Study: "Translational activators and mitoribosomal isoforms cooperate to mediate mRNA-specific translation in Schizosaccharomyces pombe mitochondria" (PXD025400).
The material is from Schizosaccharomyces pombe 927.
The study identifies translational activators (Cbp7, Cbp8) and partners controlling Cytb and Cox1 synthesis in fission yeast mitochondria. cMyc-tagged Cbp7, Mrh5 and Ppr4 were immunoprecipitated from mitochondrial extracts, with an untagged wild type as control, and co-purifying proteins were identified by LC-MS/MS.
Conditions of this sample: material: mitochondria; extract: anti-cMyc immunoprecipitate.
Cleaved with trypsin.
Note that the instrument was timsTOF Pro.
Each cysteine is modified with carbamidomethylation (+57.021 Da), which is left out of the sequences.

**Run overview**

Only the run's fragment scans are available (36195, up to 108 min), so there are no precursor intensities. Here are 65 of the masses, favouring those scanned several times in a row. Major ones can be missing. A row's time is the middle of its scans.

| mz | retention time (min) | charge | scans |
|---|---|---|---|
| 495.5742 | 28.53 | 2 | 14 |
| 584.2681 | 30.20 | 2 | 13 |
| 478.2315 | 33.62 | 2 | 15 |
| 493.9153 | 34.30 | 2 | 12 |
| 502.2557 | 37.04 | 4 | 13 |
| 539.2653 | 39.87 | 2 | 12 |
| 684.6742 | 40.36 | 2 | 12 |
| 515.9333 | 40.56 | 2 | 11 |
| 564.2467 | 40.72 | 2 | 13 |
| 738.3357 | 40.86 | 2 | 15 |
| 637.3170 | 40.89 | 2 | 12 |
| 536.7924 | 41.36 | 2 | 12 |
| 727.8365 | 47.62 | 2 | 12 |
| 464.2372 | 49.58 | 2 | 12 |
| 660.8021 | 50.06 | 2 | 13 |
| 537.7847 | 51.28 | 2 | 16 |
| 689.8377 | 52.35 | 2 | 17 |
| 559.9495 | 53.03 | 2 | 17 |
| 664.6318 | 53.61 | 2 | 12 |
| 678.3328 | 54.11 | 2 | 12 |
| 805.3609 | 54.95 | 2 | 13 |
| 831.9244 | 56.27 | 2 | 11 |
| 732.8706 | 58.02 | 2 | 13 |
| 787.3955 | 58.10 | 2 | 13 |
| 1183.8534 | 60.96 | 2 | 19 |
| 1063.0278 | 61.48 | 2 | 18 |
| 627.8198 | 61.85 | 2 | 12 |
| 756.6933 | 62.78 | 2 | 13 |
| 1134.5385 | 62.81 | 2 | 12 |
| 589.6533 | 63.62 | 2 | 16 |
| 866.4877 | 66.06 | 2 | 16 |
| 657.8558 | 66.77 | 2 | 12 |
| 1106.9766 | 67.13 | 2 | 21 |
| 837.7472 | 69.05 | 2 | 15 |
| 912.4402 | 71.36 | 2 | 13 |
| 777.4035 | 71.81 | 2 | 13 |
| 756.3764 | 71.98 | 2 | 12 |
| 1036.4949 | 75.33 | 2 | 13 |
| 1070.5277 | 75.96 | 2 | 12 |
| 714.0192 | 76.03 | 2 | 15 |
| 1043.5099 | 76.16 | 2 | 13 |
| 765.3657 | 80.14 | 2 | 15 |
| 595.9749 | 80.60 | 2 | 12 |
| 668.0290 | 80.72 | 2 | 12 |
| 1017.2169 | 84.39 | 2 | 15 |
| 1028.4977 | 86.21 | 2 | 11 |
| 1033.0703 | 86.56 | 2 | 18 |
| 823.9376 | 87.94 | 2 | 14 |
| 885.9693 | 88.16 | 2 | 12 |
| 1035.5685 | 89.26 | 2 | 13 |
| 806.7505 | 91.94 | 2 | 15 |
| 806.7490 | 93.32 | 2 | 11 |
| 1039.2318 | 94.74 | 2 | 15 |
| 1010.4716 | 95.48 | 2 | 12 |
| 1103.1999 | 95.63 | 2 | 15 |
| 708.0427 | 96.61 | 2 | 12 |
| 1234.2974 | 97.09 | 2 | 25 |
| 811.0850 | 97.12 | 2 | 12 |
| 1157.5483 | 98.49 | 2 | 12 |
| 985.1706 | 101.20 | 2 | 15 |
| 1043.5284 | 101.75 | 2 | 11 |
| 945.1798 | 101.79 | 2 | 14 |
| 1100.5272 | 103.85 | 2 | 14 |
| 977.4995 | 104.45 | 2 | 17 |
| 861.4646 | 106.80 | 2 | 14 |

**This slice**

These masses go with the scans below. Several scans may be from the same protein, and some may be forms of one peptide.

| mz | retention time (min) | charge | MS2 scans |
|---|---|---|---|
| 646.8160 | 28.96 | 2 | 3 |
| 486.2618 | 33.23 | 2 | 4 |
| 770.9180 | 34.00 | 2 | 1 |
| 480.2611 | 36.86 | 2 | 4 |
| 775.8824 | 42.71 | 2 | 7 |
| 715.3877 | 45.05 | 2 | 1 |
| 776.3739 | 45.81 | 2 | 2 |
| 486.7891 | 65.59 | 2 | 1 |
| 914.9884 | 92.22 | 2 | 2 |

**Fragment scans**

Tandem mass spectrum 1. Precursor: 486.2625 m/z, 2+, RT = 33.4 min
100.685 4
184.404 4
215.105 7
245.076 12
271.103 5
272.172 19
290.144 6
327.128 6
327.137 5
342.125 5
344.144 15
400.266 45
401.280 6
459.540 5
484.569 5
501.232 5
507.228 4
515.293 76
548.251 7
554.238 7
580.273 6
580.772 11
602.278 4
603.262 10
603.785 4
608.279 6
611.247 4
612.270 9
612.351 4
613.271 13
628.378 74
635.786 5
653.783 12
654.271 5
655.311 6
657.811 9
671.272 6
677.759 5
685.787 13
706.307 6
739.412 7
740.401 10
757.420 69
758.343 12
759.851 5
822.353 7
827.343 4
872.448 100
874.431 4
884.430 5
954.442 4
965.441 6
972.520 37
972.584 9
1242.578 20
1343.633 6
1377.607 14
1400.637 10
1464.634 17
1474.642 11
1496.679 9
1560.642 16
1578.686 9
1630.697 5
Putative peptide: VDELDKPR, 0.99
From: Uncharacterized protein C1393.12 (SPCC1393.12, O94724)
Peak labels:
100.685 4 ?
184.404 4 ?
215.105 7 b2
245.076 12 int. DE
271.103 5 ?
272.172 19 y2
290.144 6 ?
327.128 6 ?
327.137 5 ?
342.125 5 ?
344.144 15 b3
400.266 45 y3
401.280 6 ?
459.540 5 ?
484.569 5 ?
501.232 5 ?
507.228 4 ?
515.293 76 y4
548.251 7 ?
554.238 7 ?
580.273 6 ?
580.772 11 ?
602.278 4 ?
603.262 10 ?
603.785 4 ?
608.279 6 ?
611.247 4 ?
612.270 9 ?
612.351 4 ?
613.271 13 ?
628.378 74 y5
635.786 5 ?
653.783 12 ?
654.271 5 ?
655.311 6 ?
657.811 9 ?
671.272 6 ?
677.759 5 ?
685.787 13 ?
706.307 6 ?
739.412 7 y6-H2O
740.401 10 ?
757.420 69 y6
758.343 12 ?
759.851 5 ?
822.353 7 ?
827.343 4 ?
872.448 100 y7
874.431 4 ?
884.430 5 ?
954.442 4 ?
965.441 6 ?
972.520 37 ?
972.584 9 ?
1242.578 20 ?
1343.633 6 ?
1377.607 14 ?
1400.637 10 ?
1464.634 17 ?
1474.642 11 ?
1496.679 9 ?
1560.642 16 ?
1578.686 9 ?
1630.697 5 ?

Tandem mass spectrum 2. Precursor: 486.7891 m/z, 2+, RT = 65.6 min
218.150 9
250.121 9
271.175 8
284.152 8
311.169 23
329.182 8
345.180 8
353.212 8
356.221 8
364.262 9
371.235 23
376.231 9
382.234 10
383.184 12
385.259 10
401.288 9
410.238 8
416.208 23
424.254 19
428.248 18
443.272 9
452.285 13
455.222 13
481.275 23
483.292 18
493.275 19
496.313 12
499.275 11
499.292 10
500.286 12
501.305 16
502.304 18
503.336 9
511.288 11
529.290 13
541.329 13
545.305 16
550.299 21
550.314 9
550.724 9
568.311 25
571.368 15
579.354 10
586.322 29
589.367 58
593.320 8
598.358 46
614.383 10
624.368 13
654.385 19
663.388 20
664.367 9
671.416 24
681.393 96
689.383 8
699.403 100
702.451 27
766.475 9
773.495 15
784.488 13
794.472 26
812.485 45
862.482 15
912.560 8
Putative peptide: EKASILGIAA, 0.99
From: Ergosterol biosynthetic protein 28 (erg28, O74820)
Peak labels:
218.150 9 ?
250.121 9 ?
271.175 8 ?
284.152 8 ?
311.169 23 b3-H2O
329.182 8 b3
345.180 8 ?
353.212 8 ?
356.221 8 ?
364.262 9 ?
371.235 23 ?
376.231 9 ?
382.234 10 ?
383.184 12 ?
385.259 10 ?
401.288 9 ?
410.238 8 ?
416.208 23 b4
424.254 19 ?
428.248 18 ?
443.272 9 ?
452.285 13 ?
455.222 13 ?
481.275 23 ?
483.292 18 ?
493.275 19 ?
496.313 12 ?
499.275 11 ?
499.292 10 ?
500.286 12 ?
501.305 16 a5
502.304 18 ?
503.336 9 ?
511.288 11 b5-H2O
529.290 13 b5
541.329 13 ?
545.305 16 ?
550.299 21 ?
550.314 9 ?
550.724 9 ?
568.311 25 ?
571.368 15 ?
579.354 10 ?
586.322 29 ?
589.367 58 ?
593.320 8 ?
598.358 46 ?
614.383 10 ?
624.368 13 b6-H2O
654.385 19 ?
663.388 20 ?
664.367 9 ?
671.416 24 ?
681.393 96 b7-H2O
689.383 8 ?
699.403 100 b7
702.451 27 ?
766.475 9 ?
773.495 15 ?
784.488 13 a8
794.472 26 b8-H2O
812.485 45 b8
862.482 15 ?
912.560 8 ?

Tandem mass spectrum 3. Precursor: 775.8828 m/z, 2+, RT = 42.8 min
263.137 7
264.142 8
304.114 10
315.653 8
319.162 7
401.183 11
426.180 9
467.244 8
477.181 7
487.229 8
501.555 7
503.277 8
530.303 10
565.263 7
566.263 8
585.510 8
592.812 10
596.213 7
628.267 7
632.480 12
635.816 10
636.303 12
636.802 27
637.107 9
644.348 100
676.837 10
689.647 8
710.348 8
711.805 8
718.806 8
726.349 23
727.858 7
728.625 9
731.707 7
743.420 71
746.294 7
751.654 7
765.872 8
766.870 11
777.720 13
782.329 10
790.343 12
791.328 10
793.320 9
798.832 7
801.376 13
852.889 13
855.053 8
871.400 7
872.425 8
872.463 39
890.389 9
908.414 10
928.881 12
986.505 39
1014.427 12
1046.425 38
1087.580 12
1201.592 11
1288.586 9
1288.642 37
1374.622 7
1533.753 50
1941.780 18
Putative peptide: VYSNTNEVNGLQGR, 0.99
From: Ergosterol biosynthetic protein 28 (erg28, O74820)
Peak labels:
263.137 7 b2
264.142 8 ?
304.114 10 ?
315.653 8 ?
319.162 7 ?
401.183 11 ?
426.180 9 ?
467.244 8 ?
477.181 7 ?
487.229 8 ?
501.555 7 ?
503.277 8 ?
530.303 10 y5
565.263 7 b5
566.263 8 ?
585.510 8 ?
592.812 10 ?
596.213 7 ?
628.267 7 ?
632.480 12 ?
635.816 10 y12-H2O++
636.303 12 y12-NH3++
636.802 27 ?
637.107 9 ?
644.348 100 y6
676.837 10 ?
689.647 8 ?
710.348 8 ?
711.805 8 ?
718.806 8 ?
726.349 23 y13++
727.858 7 ?
728.625 9 ?
731.707 7 ?
743.420 71 y7
746.294 7 ?
751.654 7 ?
765.872 8 ?
766.870 11 precursor-H2O++
777.720 13 ?
782.329 10 ?
790.343 12 b7-H2O
791.328 10 b7-NH3
793.320 9 ?
798.832 7 ?
801.376 13 ?
852.889 13 ?
855.053 8 ?
871.400 7 ?
872.425 8 ?
872.463 39 y8
890.389 9 b8-NH3
908.414 10 ?
928.881 12 ?
986.505 39 y9
1014.427 12 ?
1046.425 38 ?
1087.580 12 ?
1201.592 11 y11
1288.586 9 ?
1288.642 37 y12
1374.622 7 ?
1533.753 50 ?
1941.780 18 ?

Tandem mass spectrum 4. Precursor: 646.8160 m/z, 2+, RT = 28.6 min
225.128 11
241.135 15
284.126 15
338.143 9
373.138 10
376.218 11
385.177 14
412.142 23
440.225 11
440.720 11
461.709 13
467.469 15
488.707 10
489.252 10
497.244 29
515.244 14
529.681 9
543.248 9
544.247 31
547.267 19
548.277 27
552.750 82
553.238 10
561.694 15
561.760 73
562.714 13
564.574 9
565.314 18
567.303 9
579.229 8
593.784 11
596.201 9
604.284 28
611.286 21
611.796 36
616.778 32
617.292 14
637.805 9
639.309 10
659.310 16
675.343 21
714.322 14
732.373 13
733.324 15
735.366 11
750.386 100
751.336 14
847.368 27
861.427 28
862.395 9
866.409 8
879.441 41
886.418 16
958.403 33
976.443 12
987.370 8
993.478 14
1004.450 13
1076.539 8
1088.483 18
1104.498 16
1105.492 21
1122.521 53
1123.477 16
Putative peptide: AVENEGQRFDK, 0.99
From: Uncharacterized protein C1393.12 (SPCC1393.12, O94724)
Peak labels:
225.128 11 ?
241.135 15 ?
284.126 15 ?
338.143 9 ?
373.138 10 int. ENE
376.218 11 ?
385.177 14 ?
412.142 23 ?
440.225 11 y7++
440.720 11 ?
461.709 13 ?
467.469 15 ?
488.707 10 ?
489.252 10 ?
497.244 29 y8++
515.244 14 ?
529.681 9 ?
543.248 9 b5
544.247 31 ?
547.267 19 int. QRFD
548.277 27 y4-NH3
552.750 82 y9-H2O++
553.238 10 ?
561.694 15 ?
561.760 73 y9++
562.714 13 ?
564.574 9 ?
565.314 18 y4
567.303 9 ?
579.229 8 ?
593.784 11 ?
596.201 9 ?
604.284 28 ?
611.286 21 y10++
611.796 36 ?
616.778 32 ?
617.292 14 ?
637.805 9 precursor-H2O++
639.309 10 ?
659.310 16 ?
675.343 21 ?
714.322 14 ?
732.373 13 y6-H2O
733.324 15 ?
735.366 11 ?
750.386 100 y6
751.336 14 ?
847.368 27 ?
861.427 28 y7-H2O
862.395 9 y7-NH3
866.409 8 b8-H2O
879.441 41 y7
886.418 16 ?
958.403 33 ?
976.443 12 y8-NH3
987.370 8 ?
993.478 14 y8
1004.450 13 ?
1076.539 8 ?
1088.483 18 ?
1104.498 16 y9-H2O
1105.492 21 y9-NH3
1122.521 53 y9
1123.477 16 ?

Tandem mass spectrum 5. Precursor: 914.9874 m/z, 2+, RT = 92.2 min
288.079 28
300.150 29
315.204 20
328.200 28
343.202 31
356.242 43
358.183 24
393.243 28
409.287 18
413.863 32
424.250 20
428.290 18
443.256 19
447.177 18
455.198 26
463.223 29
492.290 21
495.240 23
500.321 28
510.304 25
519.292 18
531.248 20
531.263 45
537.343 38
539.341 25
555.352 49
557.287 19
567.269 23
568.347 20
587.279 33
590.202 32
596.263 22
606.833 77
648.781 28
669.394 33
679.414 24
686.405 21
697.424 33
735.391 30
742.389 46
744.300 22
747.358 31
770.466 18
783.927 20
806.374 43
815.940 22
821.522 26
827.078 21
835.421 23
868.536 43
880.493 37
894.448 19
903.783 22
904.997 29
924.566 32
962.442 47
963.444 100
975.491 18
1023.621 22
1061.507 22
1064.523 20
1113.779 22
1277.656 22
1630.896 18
Putative peptide: VTLGALAAAVGVGYYM(ox)TR, 0.90
From: Uncharacterized protein C1393.12 (SPCC1393.12, O94724)
Peak labels:
288.079 28 ?
300.150 29 ?
315.204 20 ?
328.200 28 ?
343.202 31 ?
356.242 43 ?
358.183 24 ?
393.243 28 ?
409.287 18 ?
413.863 32 ?
424.250 20 b5-H2O
428.290 18 ?
443.256 19 ?
447.177 18 ?
455.198 26 ?
463.223 29 ?
492.290 21 ?
495.240 23 ?
500.321 28 ?
510.304 25 ?
519.292 18 ?
531.248 20 ?
531.263 45 y9++
537.343 38 b6-H2O
539.341 25 ?
555.352 49 b6
557.287 19 ?
567.269 23 ?
568.347 20 ?
587.279 33 ?
590.202 32 ?
596.263 22 ?
606.833 77 ?
648.781 28 ?
669.394 33 ?
679.414 24 b8-H2O
686.405 21 ?
697.424 33 b8
735.391 30 ?
742.389 46 ?
744.300 22 ?
747.358 31 ?
770.466 18 ?
783.927 20 ?
806.374 43 ?
815.940 22 ?
821.522 26 ?
827.078 21 ?
835.421 23 ?
868.536 43 ?
880.493 37 ?
894.448 19 ?
903.783 22 ?
904.997 29 ?
924.566 32 b11
962.442 47 y8
963.444 100 ?
975.491 18 ?
1023.621 22 b12
1061.507 22 y9
1064.523 20 ?
1113.779 22 ?
1277.656 22 ?
1630.896 18 ?

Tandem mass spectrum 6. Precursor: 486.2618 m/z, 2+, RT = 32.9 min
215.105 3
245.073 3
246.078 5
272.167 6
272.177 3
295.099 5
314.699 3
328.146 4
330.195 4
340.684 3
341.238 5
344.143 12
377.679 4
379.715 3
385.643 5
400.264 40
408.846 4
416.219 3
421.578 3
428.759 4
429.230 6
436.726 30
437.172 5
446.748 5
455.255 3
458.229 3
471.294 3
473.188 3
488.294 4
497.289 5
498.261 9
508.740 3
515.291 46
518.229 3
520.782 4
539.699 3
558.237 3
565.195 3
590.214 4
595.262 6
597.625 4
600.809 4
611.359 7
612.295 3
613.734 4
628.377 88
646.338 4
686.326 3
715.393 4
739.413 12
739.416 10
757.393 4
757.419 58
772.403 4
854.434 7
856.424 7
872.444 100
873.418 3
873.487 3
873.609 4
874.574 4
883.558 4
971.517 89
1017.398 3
Same precursor as scan 1 and at about the same time. Recurring here: scan 1's b2, b3, y2, y3, y4, y5, y6 and y7.
Putative peptide: VDELDKPR, 0.99
From: Uncharacterized protein C1393.12 (SPCC1393.12, O94724)
Peak labels:
215.105 3 b2
245.073 3 ?
246.078 5 ?
272.167 6 y2
272.177 3 ?
295.099 5 ?
314.699 3 ?
328.146 4 ?
330.195 4 ?
340.684 3 ?
341.238 5 ?
344.143 12 b3
377.679 4 ?
379.715 3 ?
385.643 5 ?
400.264 40 y3
408.846 4 ?
416.219 3 ?
421.578 3 ?
428.759 4 ?
429.230 6 ?
436.726 30 y7++
437.172 5 ?
446.748 5 ?
455.255 3 ?
458.229 3 ?
471.294 3 ?
473.188 3 int. DELD
488.294 4 ?
497.289 5 y4-H2O
498.261 9 y4-NH3
508.740 3 ?
515.291 46 y4
518.229 3 ?
520.782 4 ?
539.699 3 ?
558.237 3 ?
565.195 3 ?
590.214 4 ?
595.262 6 ?
597.625 4 ?
600.809 4 ?
611.359 7 ?
612.295 3 ?
613.734 4 ?
628.377 88 y5
646.338 4 ?
686.326 3 ?
715.393 4 ?
739.413 12 y6-H2O
739.416 10 ?
757.393 4 ?
757.419 58 y6
772.403 4 ?
854.434 7 y7-H2O
856.424 7 ?
872.444 100 y7
873.418 3 ?
873.487 3 ?
873.609 4 ?
874.574 4 ?
883.558 4 ?
971.517 89 precursor
1017.398 3 ?

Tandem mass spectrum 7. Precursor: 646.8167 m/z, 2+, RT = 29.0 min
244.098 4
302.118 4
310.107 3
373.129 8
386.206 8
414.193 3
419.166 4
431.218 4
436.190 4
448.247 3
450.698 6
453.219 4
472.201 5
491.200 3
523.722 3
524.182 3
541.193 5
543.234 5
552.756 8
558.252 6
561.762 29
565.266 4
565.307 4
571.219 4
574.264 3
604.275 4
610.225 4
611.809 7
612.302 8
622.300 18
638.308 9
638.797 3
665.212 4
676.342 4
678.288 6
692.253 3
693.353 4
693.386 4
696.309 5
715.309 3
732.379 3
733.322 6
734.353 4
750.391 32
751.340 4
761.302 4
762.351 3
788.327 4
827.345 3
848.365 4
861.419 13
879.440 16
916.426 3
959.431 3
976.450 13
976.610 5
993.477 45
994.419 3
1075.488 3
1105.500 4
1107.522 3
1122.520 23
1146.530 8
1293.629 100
Same precursor as scan 4 and at about the same time. Shared peaks include scan 4's y4, y6, y7, y8, y9 and y9++.
Putative peptide: AVENEGQRFDK, 0.99
From: Uncharacterized protein C1393.12 (SPCC1393.12, O94724)
Peak labels:
244.098 4 ?
302.118 4 ?
310.107 3 ?
373.129 8 ?
386.206 8 a4
414.193 3 b4
419.166 4 ?
431.218 4 y7-H2O++
436.190 4 ?
448.247 3 ?
450.698 6 ?
453.219 4 ?
472.201 5 int. VENE
491.200 3 ?
523.722 3 ?
524.182 3 ?
541.193 5 ?
543.234 5 b5
552.756 8 y9-H2O++
558.252 6 ?
561.762 29 y9++
565.266 4 ?
565.307 4 y4
571.219 4 ?
574.264 3 ?
604.275 4 ?
610.225 4 ?
611.809 7 ?
612.302 8 ?
622.300 18 ?
638.308 9 precursor-NH3++
638.797 3 ?
665.212 4 ?
676.342 4 y5-NH3
678.288 6 ?
692.253 3 ?
693.353 4 ?
693.386 4 ?
696.309 5 ?
715.309 3 ?
732.379 3 y6-H2O
733.322 6 ?
734.353 4 ?
750.391 32 y6
751.340 4 ?
761.302 4 ?
762.351 3 ?
788.327 4 ?
827.345 3 ?
848.365 4 ?
861.419 13 y7-H2O
879.440 16 y7
916.426 3 ?
959.431 3 ?
976.450 13 y8-NH3
976.610 5 ?
993.477 45 y8
994.419 3 ?
1075.488 3 ?
1105.500 4 y9-NH3
1107.522 3 ?
1122.520 23 y9
1146.530 8 b10
1293.629 100 ?

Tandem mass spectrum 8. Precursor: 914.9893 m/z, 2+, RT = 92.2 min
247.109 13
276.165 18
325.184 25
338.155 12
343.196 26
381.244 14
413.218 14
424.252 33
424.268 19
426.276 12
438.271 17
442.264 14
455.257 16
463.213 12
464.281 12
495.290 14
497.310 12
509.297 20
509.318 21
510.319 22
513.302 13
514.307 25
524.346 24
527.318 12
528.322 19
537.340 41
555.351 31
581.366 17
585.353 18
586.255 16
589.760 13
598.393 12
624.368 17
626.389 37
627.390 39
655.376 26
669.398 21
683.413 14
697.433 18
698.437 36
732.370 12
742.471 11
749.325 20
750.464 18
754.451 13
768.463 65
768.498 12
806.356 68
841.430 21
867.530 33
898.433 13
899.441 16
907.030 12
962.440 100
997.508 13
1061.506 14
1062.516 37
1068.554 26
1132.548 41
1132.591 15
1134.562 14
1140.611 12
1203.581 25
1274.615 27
The same precursor as scan 5 and at about the same time. Shared peaks include that scan's b6, b8, y8 and y9.
Putative peptide: VTLGALAAAVGVGYYM(ox)TR, 0.99
From: Uncharacterized protein C1393.12 (SPCC1393.12, O94724)
Peak labels:
247.109 13 ?
276.165 18 y2
325.184 25 ?
338.155 12 ?
343.196 26 int. TLGA
381.244 14 ?
413.218 14 ?
424.252 33 b5-H2O
424.268 19 ?
426.276 12 ?
438.271 17 ?
442.264 14 b5
455.257 16 ?
463.213 12 ?
464.281 12 ?
495.290 14 ?
497.310 12 ?
509.297 20 ?
509.318 21 ?
510.319 22 ?
513.302 13 ?
514.307 25 ?
524.346 24 ?
527.318 12 ?
528.322 19 ?
537.340 41 b6-H2O
555.351 31 b6
581.366 17 ?
585.353 18 ?
586.255 16 y4
589.760 13 ?
598.393 12 a7
624.368 17 ?
626.389 37 b7
627.390 39 ?
655.376 26 ?
669.398 21 ?
683.413 14 ?
697.433 18 b8
698.437 36 ?
732.370 12 ?
742.471 11 ?
749.325 20 y5
750.464 18 b9-H2O
754.451 13 ?
768.463 65 b9
768.498 12 ?
806.356 68 y6
841.430 21 ?
867.530 33 b10
898.433 13 ?
899.441 16 ?
907.030 12 ?
962.440 100 y8
997.508 13 y9-CH4SO
1061.506 14 y9
1062.516 37 ?
1068.554 26 y10-CH4SO
1132.548 41 y10
1132.591 15 ?
1134.562 14 ?
1140.611 12 ?
1203.581 25 y11
1274.615 27 y12

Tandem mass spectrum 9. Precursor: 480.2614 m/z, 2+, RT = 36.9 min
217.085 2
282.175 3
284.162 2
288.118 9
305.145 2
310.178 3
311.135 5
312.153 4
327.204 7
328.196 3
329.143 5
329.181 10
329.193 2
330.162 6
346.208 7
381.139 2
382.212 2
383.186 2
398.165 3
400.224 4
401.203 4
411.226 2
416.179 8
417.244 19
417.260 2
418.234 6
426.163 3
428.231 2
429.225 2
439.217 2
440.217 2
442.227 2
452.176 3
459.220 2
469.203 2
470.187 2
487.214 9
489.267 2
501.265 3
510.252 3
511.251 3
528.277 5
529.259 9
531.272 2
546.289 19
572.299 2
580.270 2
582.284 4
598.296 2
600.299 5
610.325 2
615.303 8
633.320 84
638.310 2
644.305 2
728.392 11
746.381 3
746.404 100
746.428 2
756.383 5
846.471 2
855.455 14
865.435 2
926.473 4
Putative peptide: NVLSEAQAK, 0.99
From: Uncharacterized protein C1393.12 (SPCC1393.12, O94724)
Peak labels:
217.085 2 ?
282.175 3 ?
284.162 2 ?
288.118 9 int. SEA
305.145 2 ?
310.178 3 b3-NH3
311.135 5 int. EAQ-H2O
312.153 4 ?
327.204 7 b3
328.196 3 y3-H2O
329.143 5 int. EAQ
329.181 10 y3-NH3
329.193 2 ?
330.162 6 ?
346.208 7 y3
381.139 2 ?
382.212 2 ?
383.186 2 ?
398.165 3 ?
400.224 4 ?
401.203 4 int. LSEA
411.226 2 ?
416.179 8 int. SEAQ
417.244 19 y4
417.260 2 ?
418.234 6 ?
426.163 3 ?
428.231 2 ?
429.225 2 ?
439.217 2 ?
440.217 2 ?
442.227 2 ?
452.176 3 ?
459.220 2 ?
469.203 2 ?
470.187 2 ?
487.214 9 ?
489.267 2 ?
501.265 3 ?
510.252 3 ?
511.251 3 ?
528.277 5 y5-H2O
529.259 9 y5-NH3
531.272 2 ?
546.289 19 y5
572.299 2 ?
580.270 2 ?
582.284 4 ?
598.296 2 ?
600.299 5 ?
610.325 2 ?
615.303 8 y6-H2O
633.320 84 y6
638.310 2 ?
644.305 2 ?
728.392 11 y7-H2O
746.381 3 ?
746.404 100 y7
746.428 2 ?
756.383 5 ?
846.471 2 ?
855.455 14 ?
865.435 2 ?
926.473 4 ?

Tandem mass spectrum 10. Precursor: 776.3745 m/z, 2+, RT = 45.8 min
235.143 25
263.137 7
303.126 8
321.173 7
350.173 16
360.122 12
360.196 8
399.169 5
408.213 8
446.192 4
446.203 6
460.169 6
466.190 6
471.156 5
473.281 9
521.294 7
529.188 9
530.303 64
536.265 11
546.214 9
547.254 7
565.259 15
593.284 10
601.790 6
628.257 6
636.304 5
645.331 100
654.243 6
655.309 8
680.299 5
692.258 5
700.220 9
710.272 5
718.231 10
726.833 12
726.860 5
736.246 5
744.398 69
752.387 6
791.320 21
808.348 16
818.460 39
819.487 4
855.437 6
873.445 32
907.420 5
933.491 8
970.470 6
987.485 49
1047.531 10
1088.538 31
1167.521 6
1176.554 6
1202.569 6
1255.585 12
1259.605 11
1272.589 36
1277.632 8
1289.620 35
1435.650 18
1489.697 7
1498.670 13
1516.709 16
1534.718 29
Relative to scan 3, this peptide measures about 0.98 Da heavier. Shared peaks include that scan's b2, b5 and y5. Moved by the same mass: that scan's y6 to 645.331, y7 to 744.398, y8 to 873.445, y9 to 987.485, y11 to 1202.569.
Putative peptide: VYSNTNEVN(deam)GLQGR, 0.99
From: Ergosterol biosynthetic protein 28 (erg28, O74820)
Peak labels:
235.143 25 a2
263.137 7 b2
303.126 8 ?
321.173 7 ?
350.173 16 b3
360.122 12 ?
360.196 8 y3
399.169 5 ?
408.213 8 ?
446.192 4 ?
446.203 6 b4-H2O
460.169 6 ?
466.190 6 int. YSNT
471.156 5 ?
473.281 9 y4
521.294 7 ?
529.188 9 ?
530.303 64 y5
536.265 11 y10-NH3++
546.214 9 ?
547.254 7 b5-H2O
565.259 15 b5
593.284 10 y11-NH3++
601.790 6 y11++
628.257 6 ?
636.304 5 y12-H2O++
645.331 100 y6
654.243 6 ?
655.309 8 ?
680.299 5 ?
692.258 5 ?
700.220 9 ?
710.272 5 ?
718.231 10 ?
726.833 12 y13++
726.860 5 ?
736.246 5 ?
744.398 69 y7
752.387 6 ?
791.320 21 b7-NH3
808.348 16 b7
818.460 39 ?
819.487 4 ?
855.437 6 y8-H2O
873.445 32 y8
907.420 5 b8
933.491 8 ?
970.470 6 y9-NH3
987.485 49 y9
1047.531 10 ?
1088.538 31 y10
1167.521 6 ?
1176.554 6 ?
1202.569 6 y11
1255.585 12 ?
1259.605 11 ?
1272.589 36 y12-NH3
1277.632 8 ?
1289.620 35 y12
1435.650 18 y13-NH3
1489.697 7 ?
1498.670 13 ?
1516.709 16 ?
1534.718 29 ?

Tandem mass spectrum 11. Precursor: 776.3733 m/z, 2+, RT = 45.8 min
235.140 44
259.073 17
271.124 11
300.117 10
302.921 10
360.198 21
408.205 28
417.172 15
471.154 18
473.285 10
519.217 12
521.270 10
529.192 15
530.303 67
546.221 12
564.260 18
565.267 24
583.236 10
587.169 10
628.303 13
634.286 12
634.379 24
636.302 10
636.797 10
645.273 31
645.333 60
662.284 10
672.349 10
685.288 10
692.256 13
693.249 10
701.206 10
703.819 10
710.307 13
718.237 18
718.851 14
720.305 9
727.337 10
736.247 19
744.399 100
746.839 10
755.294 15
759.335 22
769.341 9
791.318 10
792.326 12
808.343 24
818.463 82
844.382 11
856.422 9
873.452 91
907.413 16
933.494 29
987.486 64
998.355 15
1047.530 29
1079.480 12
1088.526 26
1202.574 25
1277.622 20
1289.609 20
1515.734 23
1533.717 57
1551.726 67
Same precursor as scan 10 and at about the same time. The peaks in common include scan 10's y5, y6, y7, y8, y9, y10, y11 and y12.
Putative peptide: VYSNTNEVN(deam)GLQGR, 0.99
From: Ergosterol biosynthetic protein 28 (erg28, O74820)
Peak labels:
235.140 44 a2
259.073 17 ?
271.124 11 ?
300.117 10 ?
302.921 10 ?
360.198 21 y3
408.205 28 ?
417.172 15 int. SNTN
471.154 18 ?
473.285 10 y4
519.217 12 ?
521.270 10 ?
529.192 15 ?
530.303 67 y5
546.221 12 ?
564.260 18 ?
565.267 24 b5
583.236 10 ?
587.169 10 ?
628.303 13 y6-NH3
634.286 12 ?
634.379 24 ?
636.302 10 y12-H2O++
636.797 10 y12-NH3++
645.273 31 ?
645.333 60 y6
662.284 10 b6-NH3
672.349 10 ?
685.288 10 ?
692.256 13 ?
693.249 10 ?
701.206 10 ?
703.819 10 ?
710.307 13 ?
718.237 18 ?
718.851 14 ?
720.305 9 ?
727.337 10 ?
736.247 19 ?
744.399 100 y7
746.839 10 ?
755.294 15 ?
759.335 22 ?
769.341 9 ?
791.318 10 b7-NH3
792.326 12 ?
808.343 24 b7
818.463 82 ?
844.382 11 ?
856.422 9 y8-NH3
873.452 91 y8
907.413 16 b8
933.494 29 ?
987.486 64 y9
998.355 15 ?
1047.530 29 ?
1079.480 12 b10
1088.526 26 y10
1202.574 25 y11
1277.622 20 ?
1289.609 20 y12
1515.734 23 ?
1533.717 57 ?
1551.726 67 ?

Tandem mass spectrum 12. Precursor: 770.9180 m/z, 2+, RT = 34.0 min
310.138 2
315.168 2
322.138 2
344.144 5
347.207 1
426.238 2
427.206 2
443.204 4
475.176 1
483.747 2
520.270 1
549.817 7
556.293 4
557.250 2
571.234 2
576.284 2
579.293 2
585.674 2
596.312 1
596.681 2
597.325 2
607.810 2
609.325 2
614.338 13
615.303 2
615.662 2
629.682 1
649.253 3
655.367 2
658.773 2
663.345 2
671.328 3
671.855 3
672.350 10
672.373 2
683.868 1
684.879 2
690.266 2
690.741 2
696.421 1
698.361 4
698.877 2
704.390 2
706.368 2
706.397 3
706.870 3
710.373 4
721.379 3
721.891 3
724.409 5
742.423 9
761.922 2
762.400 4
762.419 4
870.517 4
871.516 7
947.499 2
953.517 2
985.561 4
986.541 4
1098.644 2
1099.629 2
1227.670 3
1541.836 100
Putative peptide: VVDELDKPRENVK, 0.99
From: Uncharacterized protein C1393.12 (SPCC1393.12, O94724)
Peak labels:
310.138 2 ?
315.168 2 ?
322.138 2 ?
344.144 5 int. VDE
347.207 1 ?
426.238 2 ?
427.206 2 ?
443.204 4 ?
475.176 1 ?
483.747 2 ?
520.270 1 ?
549.817 7 y9++
556.293 4 b5
557.250 2 ?
571.234 2 ?
576.284 2 ?
579.293 2 ?
585.674 2 ?
596.312 1 int. PRENV
596.681 2 ?
597.325 2 ?
607.810 2 ?
609.325 2 ?
614.338 13 y10++
615.303 2 ?
615.662 2 ?
629.682 1 ?
649.253 3 ?
655.367 2 ?
658.773 2 ?
663.345 2 y11-NH3++
671.328 3 b6
671.855 3 y11++
672.350 10 ?
672.373 2 ?
683.868 1 ?
684.879 2 ?
690.266 2 ?
690.741 2 ?
696.421 1 ?
698.361 4 ?
698.877 2 ?
704.390 2 ?
706.368 2 ?
706.397 3 ?
706.870 3 ?
710.373 4 ?
721.379 3 y12++
721.891 3 ?
724.409 5 y6-H2O
742.423 9 y6
761.922 2 precursor-H2O++
762.400 4 precursor-NH3++
762.419 4 ?
870.517 4 y7
871.516 7 ?
947.499 2 ?
953.517 2 ?
985.561 4 y8
986.541 4 ?
1098.644 2 y9
1099.629 2 ?
1227.670 3 y10
1541.836 100 ?

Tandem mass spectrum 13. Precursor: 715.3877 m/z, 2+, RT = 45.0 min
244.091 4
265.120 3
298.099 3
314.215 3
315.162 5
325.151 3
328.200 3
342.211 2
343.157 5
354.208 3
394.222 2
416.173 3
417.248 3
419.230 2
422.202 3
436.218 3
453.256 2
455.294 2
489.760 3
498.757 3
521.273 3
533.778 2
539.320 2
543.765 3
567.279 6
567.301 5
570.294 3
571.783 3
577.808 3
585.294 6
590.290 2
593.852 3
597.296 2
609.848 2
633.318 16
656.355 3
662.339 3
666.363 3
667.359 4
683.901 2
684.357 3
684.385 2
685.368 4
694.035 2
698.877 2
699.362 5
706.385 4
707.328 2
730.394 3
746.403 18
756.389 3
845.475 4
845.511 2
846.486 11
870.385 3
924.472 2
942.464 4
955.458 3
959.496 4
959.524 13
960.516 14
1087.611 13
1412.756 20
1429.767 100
Compared with scan 9, the neutral mass is about 470.25 Da heavier. Shared peaks include scan 9's y4, y6 and y7.
Putative peptide: ENVKNVLSEAQAK, 0.99
From: Uncharacterized protein C1393.12 (SPCC1393.12, O94724)
Peak labels:
244.091 4 b2
265.120 3 ?
298.099 3 ?
314.215 3 ?
315.162 5 a3
325.151 3 b3-H2O
328.200 3 y3-H2O
342.211 2 int. NVK
343.157 5 b3
354.208 3 ?
394.222 2 ?
416.173 3 ?
417.248 3 y4
419.230 2 ?
422.202 3 ?
436.218 3 ?
453.256 2 ?
455.294 2 int. KNVL
489.760 3 ?
498.757 3 b9-NH3++
521.273 3 ?
533.778 2 b10-H2O++
539.320 2 ?
543.765 3 ?
567.279 6 b5-H2O
567.301 5 ?
570.294 3 ?
571.783 3 ?
577.808 3 ?
585.294 6 b5
590.290 2 ?
593.852 3 y11++
597.296 2 ?
609.848 2 ?
633.318 16 y6
656.355 3 ?
662.339 3 ?
666.363 3 b6-H2O
667.359 4 ?
683.901 2 ?
684.357 3 b6
684.385 2 ?
685.368 4 ?
694.035 2 ?
698.877 2 ?
699.362 5 ?
706.385 4 precursor-H2O++
707.328 2 ?
730.394 3 ?
746.403 18 y7
756.389 3 ?
845.475 4 y8
845.511 2 ?
846.486 11 ?
870.385 3 ?
924.472 2 ?
942.464 4 ?
955.458 3 ?
959.496 4 ?
959.524 13 y9
960.516 14 ?
1087.611 13 y10
1412.756 20 ?
1429.767 100 precursor

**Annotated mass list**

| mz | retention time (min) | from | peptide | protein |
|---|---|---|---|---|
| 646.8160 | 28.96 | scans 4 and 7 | AVENEGQRFDK | SPCC1393.12 |
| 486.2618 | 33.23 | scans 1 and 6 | VDELDKPR | SPCC1393.12 |
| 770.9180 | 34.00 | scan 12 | VVDELDKPRENVK | SPCC1393.12 |
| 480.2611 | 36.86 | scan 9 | NVLSEAQAK | SPCC1393.12 |
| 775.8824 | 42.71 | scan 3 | VYSNTNEVNGLQGR | erg28 |
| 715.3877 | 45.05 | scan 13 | ENVKNVLSEAQAK | SPCC1393.12 |
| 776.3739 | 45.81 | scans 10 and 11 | VYSNTNEVN(deam)GLQGR | erg28 |
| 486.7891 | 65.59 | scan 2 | EKASILGIAA | erg28 |
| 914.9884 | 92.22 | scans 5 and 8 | VTLGALAAAVGVGYYM(ox)TR | SPCC1393.12 |

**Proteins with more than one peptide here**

- Scans 1, 4, 5, 6, 7, 8, 9, 12 and 13: 6 peptides of Uncharacterized protein C1393.12 (SPCC1393.12, O94724). These scans cover residues 5-22, 41-51 and 71-92 of its 108 residues.
- Scans 2, 3, 10 and 11: 2 peptides of Ergosterol biosynthetic protein 28 (erg28, O74820). These scans cover residues 41-54 and 127-136 of its 136 residues.